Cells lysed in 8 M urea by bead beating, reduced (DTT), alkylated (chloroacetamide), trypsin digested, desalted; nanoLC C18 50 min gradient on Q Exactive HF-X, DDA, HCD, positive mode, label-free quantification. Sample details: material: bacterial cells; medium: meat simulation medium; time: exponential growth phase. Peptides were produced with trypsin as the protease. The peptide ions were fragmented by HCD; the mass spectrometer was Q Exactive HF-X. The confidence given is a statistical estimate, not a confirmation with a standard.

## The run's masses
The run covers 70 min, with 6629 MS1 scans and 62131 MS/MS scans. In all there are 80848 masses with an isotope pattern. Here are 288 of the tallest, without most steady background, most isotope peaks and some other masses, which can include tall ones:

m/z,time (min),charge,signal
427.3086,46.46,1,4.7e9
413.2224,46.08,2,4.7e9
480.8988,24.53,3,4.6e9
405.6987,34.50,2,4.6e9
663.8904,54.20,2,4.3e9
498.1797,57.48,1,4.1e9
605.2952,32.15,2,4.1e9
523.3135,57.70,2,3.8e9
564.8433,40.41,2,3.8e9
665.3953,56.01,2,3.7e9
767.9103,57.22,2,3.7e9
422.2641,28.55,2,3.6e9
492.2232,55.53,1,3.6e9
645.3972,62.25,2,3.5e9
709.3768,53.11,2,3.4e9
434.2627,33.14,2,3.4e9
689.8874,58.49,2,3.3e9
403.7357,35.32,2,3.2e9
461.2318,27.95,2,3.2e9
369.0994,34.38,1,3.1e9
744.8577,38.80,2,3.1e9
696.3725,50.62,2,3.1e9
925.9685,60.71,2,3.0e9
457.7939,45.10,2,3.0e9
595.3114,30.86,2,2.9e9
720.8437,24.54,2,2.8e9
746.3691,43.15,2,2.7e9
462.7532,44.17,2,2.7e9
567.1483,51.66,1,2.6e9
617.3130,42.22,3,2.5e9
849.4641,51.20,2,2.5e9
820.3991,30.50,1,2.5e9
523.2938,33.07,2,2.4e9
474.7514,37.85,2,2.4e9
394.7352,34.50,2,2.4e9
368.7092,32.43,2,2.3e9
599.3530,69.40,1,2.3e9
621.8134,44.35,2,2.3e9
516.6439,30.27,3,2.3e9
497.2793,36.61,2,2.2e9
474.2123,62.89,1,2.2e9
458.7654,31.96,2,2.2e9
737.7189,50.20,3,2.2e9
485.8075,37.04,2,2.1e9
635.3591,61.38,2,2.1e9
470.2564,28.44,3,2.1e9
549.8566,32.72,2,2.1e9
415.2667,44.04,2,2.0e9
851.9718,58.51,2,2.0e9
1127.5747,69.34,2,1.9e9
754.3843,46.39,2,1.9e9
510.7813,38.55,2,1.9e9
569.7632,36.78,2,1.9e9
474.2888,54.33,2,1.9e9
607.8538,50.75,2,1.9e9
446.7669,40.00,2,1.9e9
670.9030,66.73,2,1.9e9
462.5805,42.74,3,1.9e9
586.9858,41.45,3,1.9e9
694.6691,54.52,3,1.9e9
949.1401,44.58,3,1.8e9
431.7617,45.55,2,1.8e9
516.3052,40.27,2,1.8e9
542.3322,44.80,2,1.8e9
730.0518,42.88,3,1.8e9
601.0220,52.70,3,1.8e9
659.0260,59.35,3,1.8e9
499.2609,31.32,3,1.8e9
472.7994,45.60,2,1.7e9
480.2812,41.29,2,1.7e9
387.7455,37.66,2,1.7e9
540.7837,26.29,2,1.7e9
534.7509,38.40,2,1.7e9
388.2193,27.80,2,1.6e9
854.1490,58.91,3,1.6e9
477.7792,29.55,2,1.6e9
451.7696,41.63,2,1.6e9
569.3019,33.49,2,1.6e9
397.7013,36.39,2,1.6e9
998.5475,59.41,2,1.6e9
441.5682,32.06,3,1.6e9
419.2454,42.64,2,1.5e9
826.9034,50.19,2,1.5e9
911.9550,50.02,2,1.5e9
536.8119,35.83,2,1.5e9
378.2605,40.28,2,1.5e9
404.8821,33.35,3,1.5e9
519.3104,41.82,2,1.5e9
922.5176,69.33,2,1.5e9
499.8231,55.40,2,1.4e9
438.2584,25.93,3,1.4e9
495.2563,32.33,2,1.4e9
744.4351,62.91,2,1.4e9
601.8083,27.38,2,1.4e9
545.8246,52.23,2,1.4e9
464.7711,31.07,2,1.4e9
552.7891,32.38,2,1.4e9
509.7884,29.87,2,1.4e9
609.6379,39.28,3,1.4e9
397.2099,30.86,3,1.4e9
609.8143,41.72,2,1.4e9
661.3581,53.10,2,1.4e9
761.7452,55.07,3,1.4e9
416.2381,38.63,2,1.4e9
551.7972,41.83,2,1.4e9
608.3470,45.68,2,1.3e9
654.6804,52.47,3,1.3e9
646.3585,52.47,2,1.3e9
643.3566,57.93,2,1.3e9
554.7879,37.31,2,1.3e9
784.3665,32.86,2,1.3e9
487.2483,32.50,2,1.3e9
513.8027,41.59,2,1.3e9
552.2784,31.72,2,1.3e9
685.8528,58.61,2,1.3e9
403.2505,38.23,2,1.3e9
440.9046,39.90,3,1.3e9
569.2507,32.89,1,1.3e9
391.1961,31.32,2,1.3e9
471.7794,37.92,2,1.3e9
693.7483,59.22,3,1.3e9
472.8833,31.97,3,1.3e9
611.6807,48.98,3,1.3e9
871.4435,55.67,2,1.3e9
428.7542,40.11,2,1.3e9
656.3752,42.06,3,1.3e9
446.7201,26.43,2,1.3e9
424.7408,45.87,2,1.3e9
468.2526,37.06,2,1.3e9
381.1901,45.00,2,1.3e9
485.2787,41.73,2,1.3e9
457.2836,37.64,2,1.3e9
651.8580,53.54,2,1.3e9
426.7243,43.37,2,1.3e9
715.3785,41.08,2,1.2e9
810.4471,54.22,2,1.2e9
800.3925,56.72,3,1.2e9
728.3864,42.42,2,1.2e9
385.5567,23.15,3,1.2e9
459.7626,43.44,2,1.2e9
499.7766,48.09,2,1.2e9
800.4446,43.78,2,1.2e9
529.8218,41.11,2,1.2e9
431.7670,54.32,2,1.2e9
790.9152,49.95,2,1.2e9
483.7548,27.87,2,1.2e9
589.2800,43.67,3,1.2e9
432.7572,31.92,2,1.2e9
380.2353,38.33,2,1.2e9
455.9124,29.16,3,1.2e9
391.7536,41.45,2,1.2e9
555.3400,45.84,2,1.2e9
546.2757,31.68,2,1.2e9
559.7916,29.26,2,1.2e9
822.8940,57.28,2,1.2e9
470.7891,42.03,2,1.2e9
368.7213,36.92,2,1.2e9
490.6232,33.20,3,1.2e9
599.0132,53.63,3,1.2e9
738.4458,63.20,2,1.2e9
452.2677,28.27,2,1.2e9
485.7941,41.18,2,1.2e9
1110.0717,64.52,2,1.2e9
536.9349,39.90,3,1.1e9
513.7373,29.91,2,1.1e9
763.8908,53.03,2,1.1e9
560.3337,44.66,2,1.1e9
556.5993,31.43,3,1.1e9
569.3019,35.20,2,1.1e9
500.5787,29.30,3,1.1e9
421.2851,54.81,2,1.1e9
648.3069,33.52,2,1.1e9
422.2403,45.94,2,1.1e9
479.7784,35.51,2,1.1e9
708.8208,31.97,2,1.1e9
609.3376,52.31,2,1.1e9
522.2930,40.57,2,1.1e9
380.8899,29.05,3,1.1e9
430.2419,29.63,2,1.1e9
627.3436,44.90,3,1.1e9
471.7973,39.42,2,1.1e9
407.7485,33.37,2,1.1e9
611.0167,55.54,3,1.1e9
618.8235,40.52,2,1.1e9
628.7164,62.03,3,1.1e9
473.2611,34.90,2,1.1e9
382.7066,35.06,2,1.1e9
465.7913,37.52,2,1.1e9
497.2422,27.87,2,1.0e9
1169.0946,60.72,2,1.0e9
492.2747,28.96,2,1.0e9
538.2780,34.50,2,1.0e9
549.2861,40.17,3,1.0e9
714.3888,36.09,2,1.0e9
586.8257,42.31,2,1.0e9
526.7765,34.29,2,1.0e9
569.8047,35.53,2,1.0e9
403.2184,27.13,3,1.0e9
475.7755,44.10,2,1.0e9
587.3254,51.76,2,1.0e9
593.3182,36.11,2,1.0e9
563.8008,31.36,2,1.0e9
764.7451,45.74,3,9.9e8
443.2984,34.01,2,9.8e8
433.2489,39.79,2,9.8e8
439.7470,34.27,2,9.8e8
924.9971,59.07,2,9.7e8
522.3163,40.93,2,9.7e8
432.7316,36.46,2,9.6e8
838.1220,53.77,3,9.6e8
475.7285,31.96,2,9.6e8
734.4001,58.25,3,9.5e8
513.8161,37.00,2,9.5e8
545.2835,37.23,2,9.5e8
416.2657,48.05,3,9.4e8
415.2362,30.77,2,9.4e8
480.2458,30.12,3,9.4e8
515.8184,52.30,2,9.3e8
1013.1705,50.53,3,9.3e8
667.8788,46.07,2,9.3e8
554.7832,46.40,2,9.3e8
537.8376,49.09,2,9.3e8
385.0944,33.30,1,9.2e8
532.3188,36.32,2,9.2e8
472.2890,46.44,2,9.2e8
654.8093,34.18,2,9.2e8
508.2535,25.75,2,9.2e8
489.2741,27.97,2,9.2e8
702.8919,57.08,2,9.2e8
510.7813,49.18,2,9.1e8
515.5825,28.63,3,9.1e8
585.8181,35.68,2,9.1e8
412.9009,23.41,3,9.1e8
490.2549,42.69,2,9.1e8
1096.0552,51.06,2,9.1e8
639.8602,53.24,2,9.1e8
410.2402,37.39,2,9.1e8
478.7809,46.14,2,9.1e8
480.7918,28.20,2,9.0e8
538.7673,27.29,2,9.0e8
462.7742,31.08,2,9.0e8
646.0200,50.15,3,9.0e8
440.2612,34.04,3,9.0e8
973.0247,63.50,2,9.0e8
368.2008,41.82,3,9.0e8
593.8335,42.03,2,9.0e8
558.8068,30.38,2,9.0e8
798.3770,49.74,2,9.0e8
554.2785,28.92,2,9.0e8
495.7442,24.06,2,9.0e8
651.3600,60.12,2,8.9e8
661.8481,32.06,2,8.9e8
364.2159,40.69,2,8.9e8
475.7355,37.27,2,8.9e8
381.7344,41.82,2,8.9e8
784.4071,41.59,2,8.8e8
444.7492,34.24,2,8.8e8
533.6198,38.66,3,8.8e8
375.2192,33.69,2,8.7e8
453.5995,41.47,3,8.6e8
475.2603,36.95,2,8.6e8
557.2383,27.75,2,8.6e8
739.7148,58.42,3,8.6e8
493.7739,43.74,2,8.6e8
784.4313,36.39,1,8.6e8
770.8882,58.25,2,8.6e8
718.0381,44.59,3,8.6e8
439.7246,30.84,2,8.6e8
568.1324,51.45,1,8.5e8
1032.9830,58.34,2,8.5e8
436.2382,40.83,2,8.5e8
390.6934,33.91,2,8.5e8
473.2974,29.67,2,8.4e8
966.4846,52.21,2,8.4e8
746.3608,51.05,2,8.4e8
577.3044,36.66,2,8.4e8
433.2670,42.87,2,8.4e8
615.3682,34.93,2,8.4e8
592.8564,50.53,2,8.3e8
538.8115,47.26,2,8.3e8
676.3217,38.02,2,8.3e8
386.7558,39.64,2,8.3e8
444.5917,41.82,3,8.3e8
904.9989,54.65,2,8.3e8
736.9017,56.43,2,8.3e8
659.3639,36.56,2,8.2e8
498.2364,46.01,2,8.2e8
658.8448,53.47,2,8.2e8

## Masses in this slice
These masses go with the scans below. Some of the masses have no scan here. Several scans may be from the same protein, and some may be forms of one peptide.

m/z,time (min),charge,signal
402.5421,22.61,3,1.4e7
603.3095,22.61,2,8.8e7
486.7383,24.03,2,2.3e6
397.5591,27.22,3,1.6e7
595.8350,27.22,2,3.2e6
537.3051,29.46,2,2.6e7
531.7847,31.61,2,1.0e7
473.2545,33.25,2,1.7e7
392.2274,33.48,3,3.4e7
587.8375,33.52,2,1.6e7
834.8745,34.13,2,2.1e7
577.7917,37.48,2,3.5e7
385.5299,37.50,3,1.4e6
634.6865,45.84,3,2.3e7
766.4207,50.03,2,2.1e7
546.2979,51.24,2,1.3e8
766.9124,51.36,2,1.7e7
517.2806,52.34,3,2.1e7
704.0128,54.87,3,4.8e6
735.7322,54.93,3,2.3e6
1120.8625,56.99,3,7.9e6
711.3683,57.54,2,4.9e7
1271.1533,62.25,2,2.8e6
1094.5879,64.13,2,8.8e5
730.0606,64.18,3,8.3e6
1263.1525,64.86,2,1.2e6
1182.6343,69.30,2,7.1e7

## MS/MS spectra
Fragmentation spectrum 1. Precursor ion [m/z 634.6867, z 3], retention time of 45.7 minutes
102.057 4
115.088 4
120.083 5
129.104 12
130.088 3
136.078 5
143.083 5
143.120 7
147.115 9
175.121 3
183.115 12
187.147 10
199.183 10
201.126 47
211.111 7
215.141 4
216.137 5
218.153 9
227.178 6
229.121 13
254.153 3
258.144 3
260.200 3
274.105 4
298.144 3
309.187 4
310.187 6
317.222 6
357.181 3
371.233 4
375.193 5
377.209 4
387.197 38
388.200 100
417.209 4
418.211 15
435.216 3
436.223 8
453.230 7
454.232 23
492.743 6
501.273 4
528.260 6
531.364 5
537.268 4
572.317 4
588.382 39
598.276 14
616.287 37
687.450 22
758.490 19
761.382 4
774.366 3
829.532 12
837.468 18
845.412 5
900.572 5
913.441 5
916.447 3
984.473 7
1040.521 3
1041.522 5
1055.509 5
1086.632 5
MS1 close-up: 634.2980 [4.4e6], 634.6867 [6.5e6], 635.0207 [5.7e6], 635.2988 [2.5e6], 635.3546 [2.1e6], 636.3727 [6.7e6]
Peptide candidates:
- EVSGESKVDAAAAVGTLVAK 0.90
Fragment matches: a1 = 102.057; y1-H2O = 129.104; y1-NH3 = 130.088; y1 = 147.115; a2 = 201.126; b2-H2O = 211.111; y2 = 218.153; b2 = 229.121; SGE internal = 274.105; b3-H2O = 298.144; y3 = 317.222; VDAA internal = 357.181; y8-NH3++ = 371.233; b10-H2O++ = 492.743; b11-H2O++ = 528.260; y5 = 531.364; b11++ = 537.268; y6 = 588.382; y7 = 687.450; y8 = 758.490; y9 = 829.532; y18++ = 837.468; y10 = 900.572; b9-H2O = 913.441; b10-H2O = 984.473; b11-H2O = 1055.509; y12 = 1086.632

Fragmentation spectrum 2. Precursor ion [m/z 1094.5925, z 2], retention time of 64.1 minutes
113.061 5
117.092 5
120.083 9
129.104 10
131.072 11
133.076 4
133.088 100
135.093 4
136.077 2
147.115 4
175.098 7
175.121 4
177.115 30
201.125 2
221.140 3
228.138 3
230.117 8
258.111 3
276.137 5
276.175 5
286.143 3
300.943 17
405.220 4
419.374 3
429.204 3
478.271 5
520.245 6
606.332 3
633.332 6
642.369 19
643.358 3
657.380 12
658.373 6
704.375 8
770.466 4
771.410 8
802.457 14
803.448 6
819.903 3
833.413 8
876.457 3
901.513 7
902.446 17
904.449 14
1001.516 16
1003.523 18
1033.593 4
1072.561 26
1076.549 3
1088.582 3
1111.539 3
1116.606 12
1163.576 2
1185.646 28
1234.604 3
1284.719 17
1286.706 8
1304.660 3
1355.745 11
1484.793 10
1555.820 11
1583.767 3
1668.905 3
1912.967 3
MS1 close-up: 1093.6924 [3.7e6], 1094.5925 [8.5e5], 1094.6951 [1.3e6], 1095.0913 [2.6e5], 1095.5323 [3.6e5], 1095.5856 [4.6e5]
Peptide candidates:
- FKEDLAEAVIAVMEPIQER 0.90
Fragment matches: immonium F = 120.083; y1 = 175.121; QE-CO internal = 230.117; QE internal = 258.111; b2 = 276.175; b3 = 405.220; EDLA internal = 429.204; b4 = 520.245; b5 = 633.332; y5 = 642.369; b6 = 704.375; y6 = 771.410; b7 = 833.413; a8 = 876.457; y7 = 902.446; b8 = 904.449; y8 = 1001.516; b9 = 1003.523; y9 = 1072.561; b10 = 1116.606; y10 = 1185.646; y11 = 1284.719; b12 = 1286.706; y12 = 1355.745; y13 = 1484.793; y14 = 1555.820; y15 = 1668.905; y17 = 1912.967

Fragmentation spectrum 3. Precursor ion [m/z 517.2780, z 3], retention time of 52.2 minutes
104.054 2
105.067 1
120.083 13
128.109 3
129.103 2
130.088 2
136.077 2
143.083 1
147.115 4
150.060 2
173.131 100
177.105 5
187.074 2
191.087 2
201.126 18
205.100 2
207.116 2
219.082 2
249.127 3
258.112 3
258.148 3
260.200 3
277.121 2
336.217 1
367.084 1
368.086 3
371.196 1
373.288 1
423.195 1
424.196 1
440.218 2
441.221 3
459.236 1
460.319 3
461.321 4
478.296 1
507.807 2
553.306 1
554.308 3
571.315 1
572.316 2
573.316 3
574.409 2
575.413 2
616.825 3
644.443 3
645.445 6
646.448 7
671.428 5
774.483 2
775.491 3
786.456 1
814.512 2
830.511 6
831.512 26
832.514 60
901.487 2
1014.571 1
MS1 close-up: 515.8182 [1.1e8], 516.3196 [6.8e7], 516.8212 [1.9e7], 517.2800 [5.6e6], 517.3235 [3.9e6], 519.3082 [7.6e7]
Peptide candidates:
- GFISMLDDPASIRK 0.90
Fragment matches: immonium M = 104.054; immonium F = 120.083; y1-H2O = 129.103; y1-NH3 = 130.088; y1 = 147.115; a2 = 177.105; b2 = 205.100; y6++ = 336.217; y11++ = 616.825; y6 = 671.428; y7 = 786.456; y8 = 901.487; y9 = 1014.571
Another precursor seems to contribute: SIGEAISILK, 2+, precursor 515.82. Ions: b2 = 201.126; b3 = 258.148; y2 = 260.200; y3 = 373.288; y4 = 460.319; b6 = 571.315; y6 = 644.443; y8 = 830.511

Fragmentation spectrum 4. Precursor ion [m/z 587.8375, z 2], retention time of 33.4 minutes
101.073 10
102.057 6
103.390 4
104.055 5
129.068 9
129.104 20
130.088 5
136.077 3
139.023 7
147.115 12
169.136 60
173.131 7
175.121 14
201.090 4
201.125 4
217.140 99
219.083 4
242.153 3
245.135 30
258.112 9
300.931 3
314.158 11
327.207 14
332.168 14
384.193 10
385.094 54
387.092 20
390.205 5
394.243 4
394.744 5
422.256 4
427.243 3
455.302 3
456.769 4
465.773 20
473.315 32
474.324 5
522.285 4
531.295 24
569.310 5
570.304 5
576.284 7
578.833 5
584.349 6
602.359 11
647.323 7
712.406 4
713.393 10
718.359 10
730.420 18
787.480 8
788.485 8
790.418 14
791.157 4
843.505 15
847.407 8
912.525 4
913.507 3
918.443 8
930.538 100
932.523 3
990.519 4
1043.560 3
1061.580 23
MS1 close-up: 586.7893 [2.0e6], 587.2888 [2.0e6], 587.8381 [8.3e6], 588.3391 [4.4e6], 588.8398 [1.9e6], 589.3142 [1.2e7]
Peptide candidates:
- IMSLQEPTKK 0.99
Fragment matches: immonium Q = 101.073; immonium E = 102.057; immonium M = 104.055; y1-H2O = 129.104; y1-NH3 = 130.088; y1 = 147.115; SL-CO internal = 173.131; SL internal = 201.125; a2 = 217.140; MS internal = 219.083; LQ internal = 242.153; b2 = 245.135; b3-H2O = 314.158; PTK internal = 327.207; b3 = 332.168; y7++ = 422.256; b4-H2O = 427.243; y4-H2O = 455.302; y8-H2O++ = 456.769; y8++ = 465.773; y4 = 473.315; y9-H2O++ = 522.285; y9++ = 531.295; prec-H2O++ = 578.833; y5-H2O = 584.349; y5 = 602.359; y6-H2O = 712.406; y6-NH3 = 713.393; y6 = 730.420; y7 = 843.505; y8-H2O = 912.525; y8-NH3 = 913.507; y8 = 930.538; y9 = 1061.580
Another precursor seems to contribute: GAEAEAAWNEK, 2+, precursor 588.28. Ions: b2 = 129.068; b3 = 258.112; y3 = 390.205; y4 = 576.284; y5 = 647.323; y6 = 718.359; y7 = 847.407; y8 = 918.443

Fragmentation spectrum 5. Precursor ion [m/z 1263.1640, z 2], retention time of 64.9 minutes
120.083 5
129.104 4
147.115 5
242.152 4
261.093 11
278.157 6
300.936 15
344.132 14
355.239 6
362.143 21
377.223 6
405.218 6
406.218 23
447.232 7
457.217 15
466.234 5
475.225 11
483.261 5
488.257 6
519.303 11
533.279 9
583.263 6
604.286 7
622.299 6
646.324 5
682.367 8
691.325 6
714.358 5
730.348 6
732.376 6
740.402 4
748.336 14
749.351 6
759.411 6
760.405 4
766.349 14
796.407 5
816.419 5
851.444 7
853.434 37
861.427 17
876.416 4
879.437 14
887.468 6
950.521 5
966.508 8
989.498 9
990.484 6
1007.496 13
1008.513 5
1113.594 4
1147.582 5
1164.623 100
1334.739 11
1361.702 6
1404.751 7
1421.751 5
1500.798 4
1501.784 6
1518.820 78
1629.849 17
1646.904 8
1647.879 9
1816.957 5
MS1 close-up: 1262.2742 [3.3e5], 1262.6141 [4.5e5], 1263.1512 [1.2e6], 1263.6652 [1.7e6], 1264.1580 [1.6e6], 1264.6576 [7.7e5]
Peptide candidates:
- METIFSGIQPSGIPTIGNYIGAMK 0.99
Fragment matches: immonium F = 120.083; y1-H2O = 129.104; y1 = 147.115; IQ internal = 242.152; b2 = 261.093; y2 = 278.157; b3-H2O = 344.132; b3 = 362.143; IFSG internal = 405.218; y4 = 406.218; a4 = 447.232; b4-H2O = 457.217; b4 = 475.225; PTIGN internal = 483.261; y5 = 519.303; b5-H2O = 604.286; b5 = 622.299; PTIGNY internal = 646.324; y6 = 682.367; b6-H2O = 691.325; b7-H2O = 748.336; b7 = 766.349; y7 = 796.407; a8 = 851.444; y8 = 853.434; b8-H2O = 861.427; b8 = 879.437; y9 = 966.508; b9-H2O = 989.498; b9-NH3 = 990.484; b9 = 1007.496; y11-NH3 = 1147.582; y11 = 1164.623; y13 = 1334.739; b13 = 1361.702; y14-NH3 = 1404.751; y14 = 1421.751; y15-H2O = 1500.798; y15-NH3 = 1501.784; y15 = 1518.820; y16-NH3 = 1629.849; y16 = 1646.904; y18 = 1816.957

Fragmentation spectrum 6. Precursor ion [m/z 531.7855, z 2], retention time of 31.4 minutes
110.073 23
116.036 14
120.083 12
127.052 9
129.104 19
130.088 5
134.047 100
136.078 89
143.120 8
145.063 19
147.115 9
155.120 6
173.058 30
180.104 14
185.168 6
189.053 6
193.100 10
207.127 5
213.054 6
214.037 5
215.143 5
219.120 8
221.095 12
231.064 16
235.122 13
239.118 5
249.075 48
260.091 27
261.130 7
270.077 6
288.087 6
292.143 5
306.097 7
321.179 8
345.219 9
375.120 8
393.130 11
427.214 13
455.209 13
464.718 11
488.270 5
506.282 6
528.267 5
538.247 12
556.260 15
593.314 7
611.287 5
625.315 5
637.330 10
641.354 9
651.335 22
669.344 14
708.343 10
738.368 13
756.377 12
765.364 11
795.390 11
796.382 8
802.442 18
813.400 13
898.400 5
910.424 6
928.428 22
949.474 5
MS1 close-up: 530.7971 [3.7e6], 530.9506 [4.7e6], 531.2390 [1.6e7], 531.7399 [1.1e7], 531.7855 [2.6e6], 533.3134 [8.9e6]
Peptide candidates:
- IM(ox)SLQEPTK 0.90
Fragment matches: y1-H2O = 129.104; y1-NH3 = 130.088; y1 = 147.115; b2 = 261.130; y3 = 345.219; y7 = 802.442; y8 = 949.474

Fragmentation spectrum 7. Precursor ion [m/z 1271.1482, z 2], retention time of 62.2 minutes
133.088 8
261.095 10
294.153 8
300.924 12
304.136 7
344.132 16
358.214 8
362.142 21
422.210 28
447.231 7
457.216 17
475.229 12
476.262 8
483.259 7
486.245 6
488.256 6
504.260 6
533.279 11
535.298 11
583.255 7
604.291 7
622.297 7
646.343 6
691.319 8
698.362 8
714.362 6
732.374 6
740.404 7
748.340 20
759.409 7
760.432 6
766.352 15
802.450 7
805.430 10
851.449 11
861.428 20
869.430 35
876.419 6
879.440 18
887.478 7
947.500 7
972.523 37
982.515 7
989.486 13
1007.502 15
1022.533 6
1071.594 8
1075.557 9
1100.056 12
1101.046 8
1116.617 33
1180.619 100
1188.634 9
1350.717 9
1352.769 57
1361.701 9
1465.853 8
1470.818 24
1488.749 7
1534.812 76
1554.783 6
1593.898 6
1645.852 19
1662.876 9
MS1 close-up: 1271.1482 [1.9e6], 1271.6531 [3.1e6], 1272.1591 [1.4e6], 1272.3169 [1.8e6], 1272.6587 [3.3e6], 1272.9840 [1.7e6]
Against scan 5, this peptide measures about 15.97 Da heavier. Recurring here: scan 5's b2, b3, b4, b5, b7, b8, b9 and b13. Moved by the same mass: that scan's y13 to 1350.717, y15 to 1534.812, y16 to 1662.876.
Peptide candidates:
- METIFSGIQPSGIPTIGNYIGAM(ox)K 0.90
Fragment matches: b2 = 261.095; y2 = 294.153; b3-H2O = 344.132; y4-CH4SO = 358.214; b3 = 362.142; y4 = 422.210; a4 = 447.231; b4-H2O = 457.216; b4 = 475.229; PTIGN internal = 483.259; y5 = 535.298; b5-H2O = 604.291; b5 = 622.297; b6-H2O = 691.319; y6 = 698.362; b7-H2O = 748.340; b7 = 766.352; y8-CH4SO = 805.430; a8 = 851.449; b8-H2O = 861.428; y8 = 869.430; b8 = 879.440; y9 = 982.515; b9-H2O = 989.486; b9 = 1007.502; y11-CH4SO = 1116.617; y11 = 1180.619; y13 = 1350.717; b13 = 1361.701; y15-CH4SO = 1470.818; y15 = 1534.812; y16-NH3 = 1645.852; y16 = 1662.876
Another precursor seems to contribute: YLTNDVQLQIPALVPDSVSAQLR, 2+, precursor 1270.71. Ions: b8 = 947.500; y9 = 972.523; y10 = 1071.594; b9 = 1075.557; b10 = 1188.634; y13 = 1352.769; y14 = 1465.853

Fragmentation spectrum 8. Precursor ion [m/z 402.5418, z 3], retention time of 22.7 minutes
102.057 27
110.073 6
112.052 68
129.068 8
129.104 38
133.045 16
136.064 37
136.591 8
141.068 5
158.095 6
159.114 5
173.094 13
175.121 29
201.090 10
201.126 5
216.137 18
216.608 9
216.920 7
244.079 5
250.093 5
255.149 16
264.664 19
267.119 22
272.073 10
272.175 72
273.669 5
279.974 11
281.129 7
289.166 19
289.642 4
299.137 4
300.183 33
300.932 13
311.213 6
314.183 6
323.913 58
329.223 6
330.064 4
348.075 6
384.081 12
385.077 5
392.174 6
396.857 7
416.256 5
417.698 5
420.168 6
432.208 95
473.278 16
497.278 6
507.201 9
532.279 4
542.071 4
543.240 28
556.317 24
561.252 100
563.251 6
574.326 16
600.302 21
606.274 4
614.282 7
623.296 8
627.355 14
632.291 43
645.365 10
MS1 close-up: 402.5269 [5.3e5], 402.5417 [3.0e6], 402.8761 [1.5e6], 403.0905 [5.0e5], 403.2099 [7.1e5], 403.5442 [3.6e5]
Peptide candidates:
- SKISGTAEC(cam)PR 0.99
Fragment matches: immonium E = 102.057; immonium C(cam) = 133.045; y2++ = 136.591; y1-NH3 = 158.095; TA internal = 173.094; y1 = 175.121; AE internal = 201.090; IS internal = 201.126; b2 = 216.137; y3++ = 216.608; y2-NH3 = 255.149; y2 = 272.175; y4++ = 281.129; b3-H2O = 311.213; b7-H2O++ = 314.183; b3 = 329.223; b4 = 416.256; y3 = 432.208; b5 = 473.278; y4-H2O = 543.240; b6-H2O = 556.317; y4 = 561.252; b6 = 574.326; y5-H2O = 614.282; b7-H2O = 627.355; y5 = 632.291; b7 = 645.365

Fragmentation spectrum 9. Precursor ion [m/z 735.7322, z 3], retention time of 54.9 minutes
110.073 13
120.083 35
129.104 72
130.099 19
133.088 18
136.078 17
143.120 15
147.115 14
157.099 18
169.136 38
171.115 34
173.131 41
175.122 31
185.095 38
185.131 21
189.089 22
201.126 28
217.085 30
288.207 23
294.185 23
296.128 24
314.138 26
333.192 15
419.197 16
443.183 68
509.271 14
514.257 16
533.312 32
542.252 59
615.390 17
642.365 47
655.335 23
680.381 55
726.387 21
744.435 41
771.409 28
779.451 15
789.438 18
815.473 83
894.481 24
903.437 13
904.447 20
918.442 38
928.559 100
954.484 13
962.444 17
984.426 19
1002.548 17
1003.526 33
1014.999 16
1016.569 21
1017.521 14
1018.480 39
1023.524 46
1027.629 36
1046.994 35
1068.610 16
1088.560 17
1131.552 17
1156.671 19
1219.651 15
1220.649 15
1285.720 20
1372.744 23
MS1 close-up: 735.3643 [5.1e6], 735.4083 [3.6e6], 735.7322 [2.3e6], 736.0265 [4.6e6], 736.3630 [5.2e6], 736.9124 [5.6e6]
Peptide candidates:
- FKEDLAEAVIAVM(ox)EPIQER picked at isotope +1 0.90
Fragment matches: immonium F = 120.083; y1 = 175.122; y8++ = 509.271; y5 = 642.365; y6 = 771.409; b8 = 904.447; y7 = 918.442; b9 = 1003.526; y8 = 1017.521; y9 = 1088.560

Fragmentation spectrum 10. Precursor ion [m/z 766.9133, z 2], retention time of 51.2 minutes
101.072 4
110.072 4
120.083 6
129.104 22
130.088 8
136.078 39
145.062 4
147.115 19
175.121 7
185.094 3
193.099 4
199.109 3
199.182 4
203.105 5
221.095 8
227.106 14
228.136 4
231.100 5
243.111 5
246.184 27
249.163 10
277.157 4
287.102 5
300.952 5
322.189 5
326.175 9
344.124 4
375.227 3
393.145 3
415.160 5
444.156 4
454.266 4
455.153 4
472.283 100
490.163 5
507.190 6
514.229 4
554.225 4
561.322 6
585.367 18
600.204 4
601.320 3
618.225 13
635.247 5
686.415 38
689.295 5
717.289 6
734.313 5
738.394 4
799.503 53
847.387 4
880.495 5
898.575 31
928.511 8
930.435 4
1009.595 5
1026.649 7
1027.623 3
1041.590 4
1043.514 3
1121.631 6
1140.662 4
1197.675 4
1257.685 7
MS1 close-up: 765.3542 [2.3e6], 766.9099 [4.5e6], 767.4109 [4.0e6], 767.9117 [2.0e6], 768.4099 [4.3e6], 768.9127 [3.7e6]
Peptide candidates:
- YGN(deam)GNQVLTLPEVK 0.98
Fragment matches: immonium Q = 101.072; y1-H2O = 129.104; y1-NH3 = 130.088; immonium Y = 136.078; y1 = 147.115; a2 = 193.099; PE-CO internal = 199.109; b2 = 221.095; PE internal = 227.106; QV internal = 228.136; NQ internal = 243.111; y2 = 246.184; N(deam)GN internal = 287.102; PEV internal = 326.175; GN(deam)GN internal = 344.124; y3 = 375.227; b4 = 393.145; N(deam)GNQ internal = 415.160; y4-H2O = 454.266; y4 = 472.283; b5-NH3 = 490.163; b5 = 507.190; y5 = 585.367; b6-NH3 = 618.225; b6 = 635.247; y6 = 686.415; b7-NH3 = 717.289; b7 = 734.313; y7 = 799.503; b8 = 847.387; y8 = 898.575; b9-H2O = 930.435; y9-NH3 = 1009.595; y9 = 1026.649; b10-H2O = 1043.514; y10 = 1140.662; y11 = 1197.675

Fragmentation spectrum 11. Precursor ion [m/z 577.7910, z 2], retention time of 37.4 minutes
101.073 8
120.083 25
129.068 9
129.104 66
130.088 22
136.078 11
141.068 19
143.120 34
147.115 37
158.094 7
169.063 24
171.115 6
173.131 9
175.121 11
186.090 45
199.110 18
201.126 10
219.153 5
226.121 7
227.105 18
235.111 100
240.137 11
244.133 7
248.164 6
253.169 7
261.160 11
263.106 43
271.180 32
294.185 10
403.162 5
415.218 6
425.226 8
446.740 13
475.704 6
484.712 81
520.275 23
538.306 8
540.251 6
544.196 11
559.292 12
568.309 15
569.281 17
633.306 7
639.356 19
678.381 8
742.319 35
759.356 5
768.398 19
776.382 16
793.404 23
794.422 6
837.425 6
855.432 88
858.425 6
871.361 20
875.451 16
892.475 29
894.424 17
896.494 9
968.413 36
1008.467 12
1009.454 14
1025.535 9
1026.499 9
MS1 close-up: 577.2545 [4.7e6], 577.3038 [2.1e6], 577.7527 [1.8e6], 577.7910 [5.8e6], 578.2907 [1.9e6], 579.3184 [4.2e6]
Peptide candidates:
- DFVDRFNNK 0.99
Fragment matches: immonium F = 120.083; y1-H2O = 129.104; y1-NH3 = 130.088; y1 = 147.115; a2 = 235.111; y2-NH3 = 244.133; y2 = 261.160; b2 = 263.106; y7++ = 446.740; y8++ = 520.275; prec-NH3++ = 569.281; b5 = 633.306; y5 = 678.381; y6-NH3 = 776.382; y6 = 793.404; y7-NH3 = 875.451; y7 = 892.475; b7 = 894.424; b8 = 1008.467

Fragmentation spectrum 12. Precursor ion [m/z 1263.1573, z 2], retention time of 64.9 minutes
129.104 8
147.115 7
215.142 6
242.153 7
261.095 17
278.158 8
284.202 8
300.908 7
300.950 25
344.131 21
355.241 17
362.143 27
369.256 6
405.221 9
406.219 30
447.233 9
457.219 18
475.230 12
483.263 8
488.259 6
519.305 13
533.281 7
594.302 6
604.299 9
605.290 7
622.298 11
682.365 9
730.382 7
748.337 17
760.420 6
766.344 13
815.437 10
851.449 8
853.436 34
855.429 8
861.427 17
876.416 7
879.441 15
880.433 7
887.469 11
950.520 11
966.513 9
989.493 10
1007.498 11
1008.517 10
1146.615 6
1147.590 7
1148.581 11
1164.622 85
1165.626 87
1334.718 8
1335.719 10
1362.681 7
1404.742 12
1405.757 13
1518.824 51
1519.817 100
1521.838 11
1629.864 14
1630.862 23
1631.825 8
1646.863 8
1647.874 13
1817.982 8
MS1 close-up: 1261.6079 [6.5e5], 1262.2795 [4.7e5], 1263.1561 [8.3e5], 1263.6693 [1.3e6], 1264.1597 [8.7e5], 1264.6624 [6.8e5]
The same precursor as scan 5 and at about the same time. Recurring here: scan 5's y4, y5, y6, y8, y9, y11, y13 and y15.
Peptide candidates:
- METIFSGIQPSGIPTIGNYIGAMK 0.99
Fragment matches: y1-H2O = 129.104; y1 = 147.115; TI internal = 215.142; IQ internal = 242.153; b2 = 261.095; y2 = 278.158; b3-H2O = 344.131; b3 = 362.143; IFSG internal = 405.221; y4 = 406.219; a4 = 447.233; b4-H2O = 457.219; b4 = 475.230; PTIGN internal = 483.263; y5 = 519.305; a5 = 594.302; b5-H2O = 604.299; b5 = 622.298; y6 = 682.365; b7-H2O = 748.337; b7 = 766.344; y16-NH3++ = 815.437; a8 = 851.449; y8 = 853.436; b8-H2O = 861.427; b8 = 879.441; y9 = 966.513; b9-H2O = 989.493; b9 = 1007.498; y11-H2O = 1146.615; y11-NH3 = 1147.590; y11 = 1164.622; y11 isotope = 1165.626; y13 = 1334.718; y13 isotope = 1335.719; y14-NH3 = 1404.742; y14-NH3 isotope = 1405.757; y15 = 1518.824; y16-NH3 = 1629.864; y16-NH3 isotope = 1630.862; y16 = 1646.863; y16 isotope = 1647.874

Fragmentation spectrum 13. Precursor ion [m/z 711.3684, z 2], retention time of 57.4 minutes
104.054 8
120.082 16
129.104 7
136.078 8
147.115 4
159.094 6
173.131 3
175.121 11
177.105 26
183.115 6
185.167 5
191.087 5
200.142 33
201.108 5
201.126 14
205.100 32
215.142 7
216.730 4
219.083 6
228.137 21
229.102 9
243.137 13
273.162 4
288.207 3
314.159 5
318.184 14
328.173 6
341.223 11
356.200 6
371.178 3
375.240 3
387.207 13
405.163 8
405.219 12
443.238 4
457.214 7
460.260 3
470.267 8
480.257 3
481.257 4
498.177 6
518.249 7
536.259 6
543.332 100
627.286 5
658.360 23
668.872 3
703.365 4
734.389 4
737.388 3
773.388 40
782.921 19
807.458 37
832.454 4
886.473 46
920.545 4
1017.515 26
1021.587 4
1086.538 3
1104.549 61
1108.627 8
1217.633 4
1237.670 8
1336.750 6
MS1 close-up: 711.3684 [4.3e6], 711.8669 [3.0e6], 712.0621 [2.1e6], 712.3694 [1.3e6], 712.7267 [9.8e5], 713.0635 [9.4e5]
Compared with scan 3, this peptide measures about 128.09 Da lighter. Recurring here: that scan's b2. Shifted by that mass: that scan's y6 to 543.332 (y5 here), y7 to 658.360 (y6 here), y8 to 773.388 (y7 here), y9 to 886.473 (y8 here).
Peptide candidates:
- GFISMLDDPASIR 0.99
Fragment matches: immonium M = 104.054; immonium F = 120.082; IS-CO internal = 173.131; y1 = 175.121; a2 = 177.105; IS-H2O internal = 183.115; SM-CO internal = 191.087; IS internal = 201.126; b2 = 205.100; SM internal = 219.083; y2 = 288.207; b3 = 318.184; y3 = 375.240; b4-H2O = 387.207; b4 = 405.219; b5-H2O = 518.249; b5 = 536.259; y5 = 543.332; y6 = 658.360; y7 = 773.388; y8 = 886.473; y9 = 1017.515; y10-H2O = 1086.538; y10 = 1104.549; y11 = 1217.633
Another precursor seems to contribute: NLIEVPMVESTIPHEVIGR, 3+, precursor 711.73. Ions: b2 = 228.137; b3 = 341.223; b4 = 470.267; y7 = 807.458; y8 = 920.545; y9 = 1021.587; y10 = 1108.627; y11 = 1237.670

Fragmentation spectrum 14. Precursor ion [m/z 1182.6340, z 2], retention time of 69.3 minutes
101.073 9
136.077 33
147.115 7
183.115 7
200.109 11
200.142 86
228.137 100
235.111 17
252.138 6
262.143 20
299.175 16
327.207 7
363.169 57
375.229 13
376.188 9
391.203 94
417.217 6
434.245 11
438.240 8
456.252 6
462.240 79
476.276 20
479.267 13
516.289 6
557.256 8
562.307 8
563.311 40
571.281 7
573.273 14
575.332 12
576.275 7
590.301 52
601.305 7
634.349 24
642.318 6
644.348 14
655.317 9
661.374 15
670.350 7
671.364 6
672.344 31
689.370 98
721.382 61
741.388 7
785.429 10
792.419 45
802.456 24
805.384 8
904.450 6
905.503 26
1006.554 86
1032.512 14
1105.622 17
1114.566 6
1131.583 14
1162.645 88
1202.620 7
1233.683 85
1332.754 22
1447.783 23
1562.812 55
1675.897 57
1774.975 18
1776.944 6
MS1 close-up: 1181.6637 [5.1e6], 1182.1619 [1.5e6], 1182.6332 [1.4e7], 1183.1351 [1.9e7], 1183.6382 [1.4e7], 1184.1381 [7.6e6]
Peptide candidates:
- NIYAQVIDDVAGVTLASASTLDK 0.99
Fragment matches: immonium Q = 101.073; immonium Y = 136.077; y1 = 147.115; a2 = 200.142; b2 = 228.137; YA internal = 235.111; y2 = 262.143; AQV internal = 299.175; VAGV internal = 327.207; YAQ internal = 363.169; y3 = 375.229; b3 = 391.203; a4 = 434.245; QVID internal = 456.252; b4 = 462.240; y4 = 476.276; a5 = 562.307; y5 = 563.311; b5-NH3 = 573.273; b5 = 590.301; y6 = 634.349; a6 = 661.374; b6-H2O = 671.364; b6-NH3 = 672.344; b6 = 689.370; y7 = 721.382; b7-NH3 = 785.429; y8 = 792.419; b7 = 802.456; y9 = 905.503; y10 = 1006.554; b9 = 1032.512; y11 = 1105.622; b10-NH3 = 1114.566; b10 = 1131.583; y12 = 1162.645; b11 = 1202.620; y13 = 1233.683; y14 = 1332.754; y15 = 1447.783; y16 = 1562.812; y17 = 1675.897; y18 = 1774.975

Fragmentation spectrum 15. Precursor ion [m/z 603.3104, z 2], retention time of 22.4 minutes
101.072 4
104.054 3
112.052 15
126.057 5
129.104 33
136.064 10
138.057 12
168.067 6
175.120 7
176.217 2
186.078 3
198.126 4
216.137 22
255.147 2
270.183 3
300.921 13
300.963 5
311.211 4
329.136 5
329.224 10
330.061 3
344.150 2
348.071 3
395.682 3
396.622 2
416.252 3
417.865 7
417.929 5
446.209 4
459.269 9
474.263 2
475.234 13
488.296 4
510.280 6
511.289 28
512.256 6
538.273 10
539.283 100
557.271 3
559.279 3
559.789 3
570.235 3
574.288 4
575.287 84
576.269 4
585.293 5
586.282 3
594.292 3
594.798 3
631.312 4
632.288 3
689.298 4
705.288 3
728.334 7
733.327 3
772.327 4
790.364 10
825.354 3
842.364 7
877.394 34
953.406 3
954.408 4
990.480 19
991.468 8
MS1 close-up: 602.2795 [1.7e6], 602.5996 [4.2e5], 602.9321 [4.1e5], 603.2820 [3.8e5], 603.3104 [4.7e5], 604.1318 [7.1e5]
Same neutral mass as scan 8, at another charge and at about the same time. Recurring here: that scan's b2, b3, b4, y1 and y5.
Peptide candidates:
- SKISGTAEC(cam)PR 0.99
Fragment matches: y1 = 175.120; b2-H2O = 198.126; b2 = 216.137; y2-NH3 = 255.147; b3-H2O = 311.211; b3 = 329.224; y7++ = 395.682; b4 = 416.252; y10++ = 559.789; prec-H2O++ = 594.292; prec-NH3++ = 594.798; y5 = 632.288; y6 = 733.327; y7-H2O = 772.327; y7 = 790.364; y8 = 877.394; y9 = 990.480

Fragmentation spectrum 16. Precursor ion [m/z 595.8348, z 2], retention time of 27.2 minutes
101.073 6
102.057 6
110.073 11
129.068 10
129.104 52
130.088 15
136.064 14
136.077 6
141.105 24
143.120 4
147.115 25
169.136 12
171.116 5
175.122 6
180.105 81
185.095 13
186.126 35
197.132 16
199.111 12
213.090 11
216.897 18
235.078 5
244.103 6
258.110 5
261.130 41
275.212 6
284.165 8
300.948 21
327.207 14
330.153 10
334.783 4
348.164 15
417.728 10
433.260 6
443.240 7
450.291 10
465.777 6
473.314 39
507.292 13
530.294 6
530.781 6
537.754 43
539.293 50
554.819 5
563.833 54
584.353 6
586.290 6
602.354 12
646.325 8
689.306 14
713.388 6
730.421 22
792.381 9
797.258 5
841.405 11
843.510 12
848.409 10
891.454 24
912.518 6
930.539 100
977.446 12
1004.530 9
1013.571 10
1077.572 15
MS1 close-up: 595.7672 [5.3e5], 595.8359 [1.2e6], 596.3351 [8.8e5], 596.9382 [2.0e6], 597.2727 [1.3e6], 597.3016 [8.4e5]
Compared with scan 4, the neutral mass is about 15.99 Da heavier. Shared peaks include scan 4's y1, y4, y5, y6, y7, y8 and y8++. Shifted by that mass, divided by the ion's charge: scan 4's b2 to 261.130, b3 to 348.164, y9 to 1077.572, y9++ to 539.293.
Peptide candidates:
- IM(ox)SLQEPTKK 0.99
Fragment matches: immonium Q = 101.073; immonium E = 102.057; y1-H2O = 129.104; y1-NH3 = 130.088; y1 = 147.115; b2-CH4SO = 197.132; b2 = 261.130; y2 = 275.212; b3-CH4SO = 284.165; PTK internal = 327.207; b3-H2O = 330.153; b3 = 348.164; b4-H2O = 443.240; y8++ = 465.777; y4 = 473.314; y9-CH4SO++ = 507.292; y9-H2O++ = 530.294; y9-NH3++ = 530.781; y9++ = 539.293; prec-CH4SO++ = 563.833; y5-H2O = 584.353; y5 = 602.354; y6-NH3 = 713.388; y6 = 730.421; y7 = 843.510; y8-H2O = 912.518; y8 = 930.539; y9-CH4SO = 1013.571; y9 = 1077.572

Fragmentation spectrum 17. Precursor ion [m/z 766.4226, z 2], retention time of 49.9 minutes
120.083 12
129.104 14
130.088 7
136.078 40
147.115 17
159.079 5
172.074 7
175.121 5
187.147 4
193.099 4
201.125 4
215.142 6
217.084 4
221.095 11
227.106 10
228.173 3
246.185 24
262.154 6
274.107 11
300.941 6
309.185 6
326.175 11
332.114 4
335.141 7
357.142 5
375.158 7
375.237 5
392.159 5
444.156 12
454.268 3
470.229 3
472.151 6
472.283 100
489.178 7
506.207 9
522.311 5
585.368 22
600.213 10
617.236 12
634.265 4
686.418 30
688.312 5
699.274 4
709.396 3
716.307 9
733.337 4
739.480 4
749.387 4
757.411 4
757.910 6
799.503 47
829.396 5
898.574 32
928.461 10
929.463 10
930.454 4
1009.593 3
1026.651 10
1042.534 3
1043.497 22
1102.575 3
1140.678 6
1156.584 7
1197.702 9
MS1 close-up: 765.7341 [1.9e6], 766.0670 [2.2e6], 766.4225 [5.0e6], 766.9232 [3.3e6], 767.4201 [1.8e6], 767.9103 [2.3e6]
Compared with scan 10, this peptide measures about 0.98 Da lighter. Shared peaks include scan 10's y1, y2, y4, y5, y6, y7, y8 and y10. Moved by the same mass: scan 10's b4 to 392.159, b5 to 506.207, b6 to 634.265, b7 to 733.337.
Peptide candidates:
- YGNGNQVLTLPEVK 0.99
Fragment matches: y1-H2O = 129.104; y1-NH3 = 130.088; immonium Y = 136.078; y1 = 147.115; GN internal = 172.074; LT-CO internal = 187.147; a2 = 193.099; LT internal = 215.142; b2 = 221.095; PE internal = 227.106; y2-H2O = 228.173; y2 = 246.185; PEV internal = 326.175; b3 = 335.141; b4 = 392.159; y4-H2O = 454.268; y4 = 472.283; b5-NH3 = 489.178; b5 = 506.207; y5 = 585.368; b6-NH3 = 617.236; b6 = 634.265; y6 = 686.418; b7-NH3 = 716.307; b7 = 733.337; prec-H2O++ = 757.411; prec-NH3++ = 757.910; y7 = 799.503; b8-NH3 = 829.396; y8 = 898.574; b9-H2O = 929.463; y10 = 1140.678; y11 = 1197.702

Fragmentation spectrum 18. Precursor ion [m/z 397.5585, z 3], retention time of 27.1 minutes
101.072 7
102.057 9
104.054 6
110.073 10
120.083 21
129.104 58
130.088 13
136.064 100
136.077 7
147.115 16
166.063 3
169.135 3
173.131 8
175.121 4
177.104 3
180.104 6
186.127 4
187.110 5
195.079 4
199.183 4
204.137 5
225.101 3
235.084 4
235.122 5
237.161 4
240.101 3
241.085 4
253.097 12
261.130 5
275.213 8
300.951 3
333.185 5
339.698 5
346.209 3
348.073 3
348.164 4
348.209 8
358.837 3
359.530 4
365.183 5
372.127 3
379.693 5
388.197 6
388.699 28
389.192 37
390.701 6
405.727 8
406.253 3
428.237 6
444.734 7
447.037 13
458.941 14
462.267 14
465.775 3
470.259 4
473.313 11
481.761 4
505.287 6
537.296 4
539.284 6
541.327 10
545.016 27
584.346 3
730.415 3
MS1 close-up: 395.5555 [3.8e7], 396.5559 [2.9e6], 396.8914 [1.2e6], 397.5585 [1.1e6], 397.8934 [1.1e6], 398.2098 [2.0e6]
Same neutral mass as scan 16, at another charge and at about the same time. The peaks in common include scan 16's b2, b3, y1, y2, y4, y6, y8++ and y9++.
Peptide candidates:
- IM(ox)SLQEPTKK 0.90
Fragment matches: immonium Q = 101.072; immonium E = 102.057; immonium M = 104.054; y1-H2O = 129.104; y1-NH3 = 130.088; y1 = 147.115; y4++ = 237.161; b2 = 261.130; y2 = 275.213; b3 = 348.164; y8++ = 465.775; y4 = 473.313; y9++ = 539.284; y5-H2O = 584.346; y6 = 730.415

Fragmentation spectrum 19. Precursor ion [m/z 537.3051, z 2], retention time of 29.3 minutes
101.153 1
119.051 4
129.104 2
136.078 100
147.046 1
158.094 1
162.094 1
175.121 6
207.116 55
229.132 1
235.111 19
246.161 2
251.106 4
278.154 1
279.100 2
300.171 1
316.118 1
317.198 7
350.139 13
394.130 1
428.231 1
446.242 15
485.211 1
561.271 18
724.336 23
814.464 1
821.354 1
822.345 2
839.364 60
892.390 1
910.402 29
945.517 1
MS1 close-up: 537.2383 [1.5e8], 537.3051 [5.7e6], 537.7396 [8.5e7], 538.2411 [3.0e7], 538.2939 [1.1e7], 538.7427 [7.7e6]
Peptide candidates:
- KMQNAVGLGR 0.60
Fragment matches: y1-NH3 = 158.094; y1 = 175.121; b4-NH3 = 485.211; y8 = 814.464

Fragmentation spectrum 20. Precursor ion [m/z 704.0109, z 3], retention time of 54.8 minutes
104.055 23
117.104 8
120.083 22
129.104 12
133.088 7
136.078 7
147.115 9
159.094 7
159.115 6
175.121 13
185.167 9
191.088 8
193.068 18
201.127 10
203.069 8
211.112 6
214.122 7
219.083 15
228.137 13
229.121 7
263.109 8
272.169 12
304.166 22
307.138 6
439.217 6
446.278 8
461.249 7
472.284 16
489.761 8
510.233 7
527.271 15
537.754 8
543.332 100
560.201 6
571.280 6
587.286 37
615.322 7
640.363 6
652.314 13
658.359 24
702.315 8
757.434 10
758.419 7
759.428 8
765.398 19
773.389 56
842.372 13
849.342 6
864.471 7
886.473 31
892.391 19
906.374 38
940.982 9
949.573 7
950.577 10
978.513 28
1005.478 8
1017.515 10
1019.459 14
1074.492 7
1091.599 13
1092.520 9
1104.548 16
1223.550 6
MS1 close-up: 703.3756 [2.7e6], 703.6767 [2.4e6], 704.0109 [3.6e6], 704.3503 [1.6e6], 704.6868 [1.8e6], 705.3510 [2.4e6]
Peptide candidates:
- SDDNQKGFISMLDDPASIR picked at isotope +1 0.99
Fragment matches: immonium M = 104.055; immonium F = 120.083; y1 = 175.121; SM-CO internal = 191.088; IS internal = 201.127; b2 = 203.069; SM internal = 219.083; LD internal = 229.121; y5++ = 272.169; y4 = 446.278; b10-H2O++ = 537.754; y5 = 543.332; b5 = 560.201; y6 = 658.359; y7 = 773.389; y8 = 886.473; b8 = 892.391; b9 = 1005.478; y9 = 1017.515; b10-H2O = 1074.492; y10 = 1104.548; b11 = 1223.550

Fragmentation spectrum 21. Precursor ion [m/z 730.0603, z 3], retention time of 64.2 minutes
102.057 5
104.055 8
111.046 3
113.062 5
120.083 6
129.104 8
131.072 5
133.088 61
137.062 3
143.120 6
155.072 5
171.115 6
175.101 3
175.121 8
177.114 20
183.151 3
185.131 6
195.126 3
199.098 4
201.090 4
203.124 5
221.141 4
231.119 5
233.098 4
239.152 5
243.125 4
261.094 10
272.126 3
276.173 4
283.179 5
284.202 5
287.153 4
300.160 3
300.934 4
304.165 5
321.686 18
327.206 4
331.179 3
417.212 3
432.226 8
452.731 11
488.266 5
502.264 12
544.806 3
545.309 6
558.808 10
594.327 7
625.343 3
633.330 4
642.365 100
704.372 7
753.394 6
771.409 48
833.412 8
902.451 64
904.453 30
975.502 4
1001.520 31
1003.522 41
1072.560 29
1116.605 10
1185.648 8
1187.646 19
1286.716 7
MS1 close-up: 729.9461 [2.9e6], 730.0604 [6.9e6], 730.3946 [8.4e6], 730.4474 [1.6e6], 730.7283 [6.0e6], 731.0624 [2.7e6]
Same neutral mass as scan 2, in a different charge state and at about the same time. Recurring here: that scan's b12, y1, y5, y6, y7, y8, y9 and y10.
Peptide candidates:
- FKEDLAEAVIAVMEPIQER 0.99
Fragment matches: immonium E = 102.057; immonium M = 104.055; immonium F = 120.083; AV-CO internal = 143.120; AV internal = 171.115; y1 = 175.121; LA internal = 185.131; AE internal = 201.090; VM-CO internal = 203.124; VM internal = 231.119; ME-CO internal = 233.098; ME internal = 261.094; AEA internal = 272.126; b2 = 276.173; AVI internal = 284.202; DLA internal = 300.160; y2 = 304.165; y5++ = 321.686; b7++ = 417.212; y3 = 432.226; b8++ = 452.731; b9++ = 502.264; y4 = 545.309; b10++ = 558.808; b11++ = 594.327; y5-NH3 = 625.343; b5 = 633.330; y5 = 642.365; b6 = 704.372; y6-H2O = 753.394; y6 = 771.409; b7 = 833.412; y7 = 902.451; b8 = 904.453; y8 = 1001.520; b9 = 1003.522; y9 = 1072.560; b10 = 1116.605; y10 = 1185.648; b11 = 1187.646; b12 = 1286.716

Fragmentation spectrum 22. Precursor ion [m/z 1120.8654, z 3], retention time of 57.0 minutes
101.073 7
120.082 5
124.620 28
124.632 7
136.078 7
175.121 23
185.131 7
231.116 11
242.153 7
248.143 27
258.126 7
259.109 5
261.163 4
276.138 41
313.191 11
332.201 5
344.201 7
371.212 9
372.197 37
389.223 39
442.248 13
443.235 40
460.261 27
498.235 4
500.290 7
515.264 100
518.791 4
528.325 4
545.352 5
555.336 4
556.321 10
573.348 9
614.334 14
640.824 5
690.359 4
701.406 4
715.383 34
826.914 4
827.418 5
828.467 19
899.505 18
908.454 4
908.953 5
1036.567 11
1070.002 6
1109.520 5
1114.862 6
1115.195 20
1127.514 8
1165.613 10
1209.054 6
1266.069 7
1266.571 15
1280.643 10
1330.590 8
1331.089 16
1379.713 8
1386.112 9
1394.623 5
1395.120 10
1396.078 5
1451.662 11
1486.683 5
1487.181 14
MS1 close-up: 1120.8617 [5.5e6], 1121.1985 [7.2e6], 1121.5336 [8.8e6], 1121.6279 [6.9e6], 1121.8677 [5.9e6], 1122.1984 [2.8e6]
Peptide candidates:
- QFIALQENYDC(cam)YYC(cam)IVDEHAITVPQDR 0.99
Fragment matches: a1 = 101.073; immonium F = 120.082; immonium Y = 136.078; y1 = 175.121; IA internal = 185.131; LQ internal = 242.153; a2 = 248.143; b2-H2O = 258.126; b2-NH3 = 259.109; FI internal = 261.163; b2 = 276.138; ALQ internal = 313.191; FIA internal = 332.201; b3-H2O = 371.212; b3-NH3 = 372.197; b3 = 389.223; b4-H2O = 442.248; b4-NH3 = 443.235; b4 = 460.261; y4-NH3 = 498.235; y4 = 515.264; y9++ = 518.791; a5 = 545.352; b5-H2O = 555.336; b5-NH3 = 556.321; b5 = 573.348; y5 = 614.334; y11++ = 640.824; y12++ = 690.359; b6 = 701.406; y6 = 715.383; y14++ = 826.914; y14++ isotope = 827.418; y7 = 828.467; y8 = 899.505; y15++ = 908.454; y15++ isotope = 908.953; y9 = 1036.567; y17++ = 1070.002; prec-H2O+++ = 1114.862; prec-NH3+++ = 1115.195; y18++ = 1127.514; y10 = 1165.613; y19++ = 1209.054; y20++ = 1266.069; y20++ isotope = 1266.571; y11 = 1280.643; y21++ = 1330.590; y21++ isotope = 1331.089; y12 = 1379.713; y22-NH3++ = 1386.112; y22++ = 1394.623; y22++ isotope = 1395.120; y24++ = 1486.683; y24++ isotope = 1487.181

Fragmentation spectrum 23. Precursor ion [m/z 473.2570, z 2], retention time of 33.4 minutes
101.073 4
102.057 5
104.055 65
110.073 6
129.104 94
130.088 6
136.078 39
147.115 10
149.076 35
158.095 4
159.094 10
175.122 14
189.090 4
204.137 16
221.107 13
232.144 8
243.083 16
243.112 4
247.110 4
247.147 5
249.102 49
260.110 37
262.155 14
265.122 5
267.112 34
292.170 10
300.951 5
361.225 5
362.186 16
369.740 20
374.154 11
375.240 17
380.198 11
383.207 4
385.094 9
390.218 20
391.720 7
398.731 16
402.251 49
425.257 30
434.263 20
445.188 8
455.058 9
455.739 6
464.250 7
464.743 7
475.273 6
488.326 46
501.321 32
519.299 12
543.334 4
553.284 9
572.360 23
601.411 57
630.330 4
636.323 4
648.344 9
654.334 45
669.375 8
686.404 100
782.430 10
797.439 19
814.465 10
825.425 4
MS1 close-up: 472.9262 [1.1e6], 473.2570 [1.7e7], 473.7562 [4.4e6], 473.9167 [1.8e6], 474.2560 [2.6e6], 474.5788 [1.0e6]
Peptide candidates:
- MQNAVGLGR 0.99
Fragment matches: immonium Q = 101.073; immonium M = 104.055; y1-NH3 = 158.095; y1 = 175.122; y2 = 232.144; b2-NH3 = 243.083; b2 = 260.110; b3 = 374.154; y4 = 402.251; b4 = 445.188; prec-H2O++ = 464.250; prec-NH3++ = 464.743; y5 = 501.321; y6 = 572.360; y7-NH3 = 669.375; y7 = 686.404; y8-NH3 = 797.439; y8 = 814.465

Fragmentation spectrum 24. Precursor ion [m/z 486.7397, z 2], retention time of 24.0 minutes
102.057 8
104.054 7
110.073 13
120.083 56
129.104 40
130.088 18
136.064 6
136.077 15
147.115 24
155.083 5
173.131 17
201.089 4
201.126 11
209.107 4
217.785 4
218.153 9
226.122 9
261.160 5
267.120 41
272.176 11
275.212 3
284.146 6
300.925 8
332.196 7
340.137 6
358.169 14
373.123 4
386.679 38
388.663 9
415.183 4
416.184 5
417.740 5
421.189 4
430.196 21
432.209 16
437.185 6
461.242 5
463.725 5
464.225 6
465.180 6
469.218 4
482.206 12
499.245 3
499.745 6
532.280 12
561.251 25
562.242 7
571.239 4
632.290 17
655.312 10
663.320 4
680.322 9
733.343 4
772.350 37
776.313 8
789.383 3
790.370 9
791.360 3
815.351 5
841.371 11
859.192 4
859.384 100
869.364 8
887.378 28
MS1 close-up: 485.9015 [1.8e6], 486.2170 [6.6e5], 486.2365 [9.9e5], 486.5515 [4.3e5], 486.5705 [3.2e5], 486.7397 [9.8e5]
Relative to scan 8, the neutral mass is about 233.14 Da lighter. Shared peaks include scan 8's y2, y3, y4 and y5.
Peptide candidates:
- ISGT(-h2o)AEC(cam)PR 0.75
Fragment matches: immonium E = 102.057; a2 = 173.131; b2 = 201.126; y2 = 272.176; y6++ = 358.169; y7++ = 386.679; y3-NH3 = 415.183; y8-H2O++ = 421.189; y8++ = 430.196; y3 = 432.209; y4 = 561.251; y5 = 632.290; y7 = 772.350; y8-H2O = 841.371; y8 = 859.384

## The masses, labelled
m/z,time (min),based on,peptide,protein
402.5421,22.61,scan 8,SKISGTAEC(cam)PR,rplR
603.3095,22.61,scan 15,SKISGTAEC(cam)PR,rplR
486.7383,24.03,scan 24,ISGT(-h2o)AEC(cam)PR (uncertain),"rplR, if the peptide is right"
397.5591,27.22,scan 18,IM(ox)SLQEPTKK,trpS
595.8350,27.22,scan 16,IM(ox)SLQEPTKK,trpS
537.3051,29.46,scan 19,KMQNAVGLGR (uncertain),"trpS, if the peptide is right"
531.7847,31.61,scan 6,IM(ox)SLQEPTK,trpS
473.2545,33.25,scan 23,MQNAVGLGR,trpS
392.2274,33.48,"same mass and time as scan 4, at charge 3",IMSLQEPTKK,trpS
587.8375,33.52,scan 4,IMSLQEPTKK,trpS
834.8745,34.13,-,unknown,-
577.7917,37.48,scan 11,DFVDRFNNK,trpS
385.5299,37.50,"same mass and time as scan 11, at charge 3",DFVDRFNNK,trpS
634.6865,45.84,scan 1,EVSGESKVDAAAAVGTLVAK,rplR
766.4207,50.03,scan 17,YGNGNQVLTLPEVK,trpS
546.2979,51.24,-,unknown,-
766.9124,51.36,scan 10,YGN(deam)GNQVLTLPEVK,trpS
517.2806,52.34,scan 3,GFISMLDDPASIRK,trpS
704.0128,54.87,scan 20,SDDNQKGFISMLDDPASIR picked at isotope +1,trpS
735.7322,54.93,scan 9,FKEDLAEAVIAVM(ox)EPIQER picked at isotope +1,trpS
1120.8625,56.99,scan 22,QFIALQENYDC(cam)YYC(cam)IVDEHAITVPQDR,trpS
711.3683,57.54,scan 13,GFISMLDDPASIR,trpS
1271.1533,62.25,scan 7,METIFSGIQPSGIPTIGNYIGAM(ox)K,trpS
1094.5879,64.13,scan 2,FKEDLAEAVIAVMEPIQER,trpS
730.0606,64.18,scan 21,FKEDLAEAVIAVMEPIQER,trpS
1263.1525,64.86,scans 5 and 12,METIFSGIQPSGIPTIGNYIGAMK,trpS
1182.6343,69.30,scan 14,NIYAQVIDDVAGVTLASASTLDK,rplR

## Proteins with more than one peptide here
- Scans 1, 8, 14 and 15: 3 peptides of Large ribosomal subunit protein uL18 (rplR, A0AAW9JVY7). These scans cover residues 23-33 and 42-84 of its 121 residues. Scan 24 may belong here too.
- Scans 2, 3, 4, 5, 6, 7, 9, 10, 11, 12, 13, 16, 17, 18, 20, 21, 22 and 23: 11 peptides of Tryptophan--tRNA ligase (trpS, A0AAW9K864). These scans cover residues 1-51, 158-180, 188-197, 201-220, 273-291 and 323-331 of its 333 residues. Scan 19 may belong here too.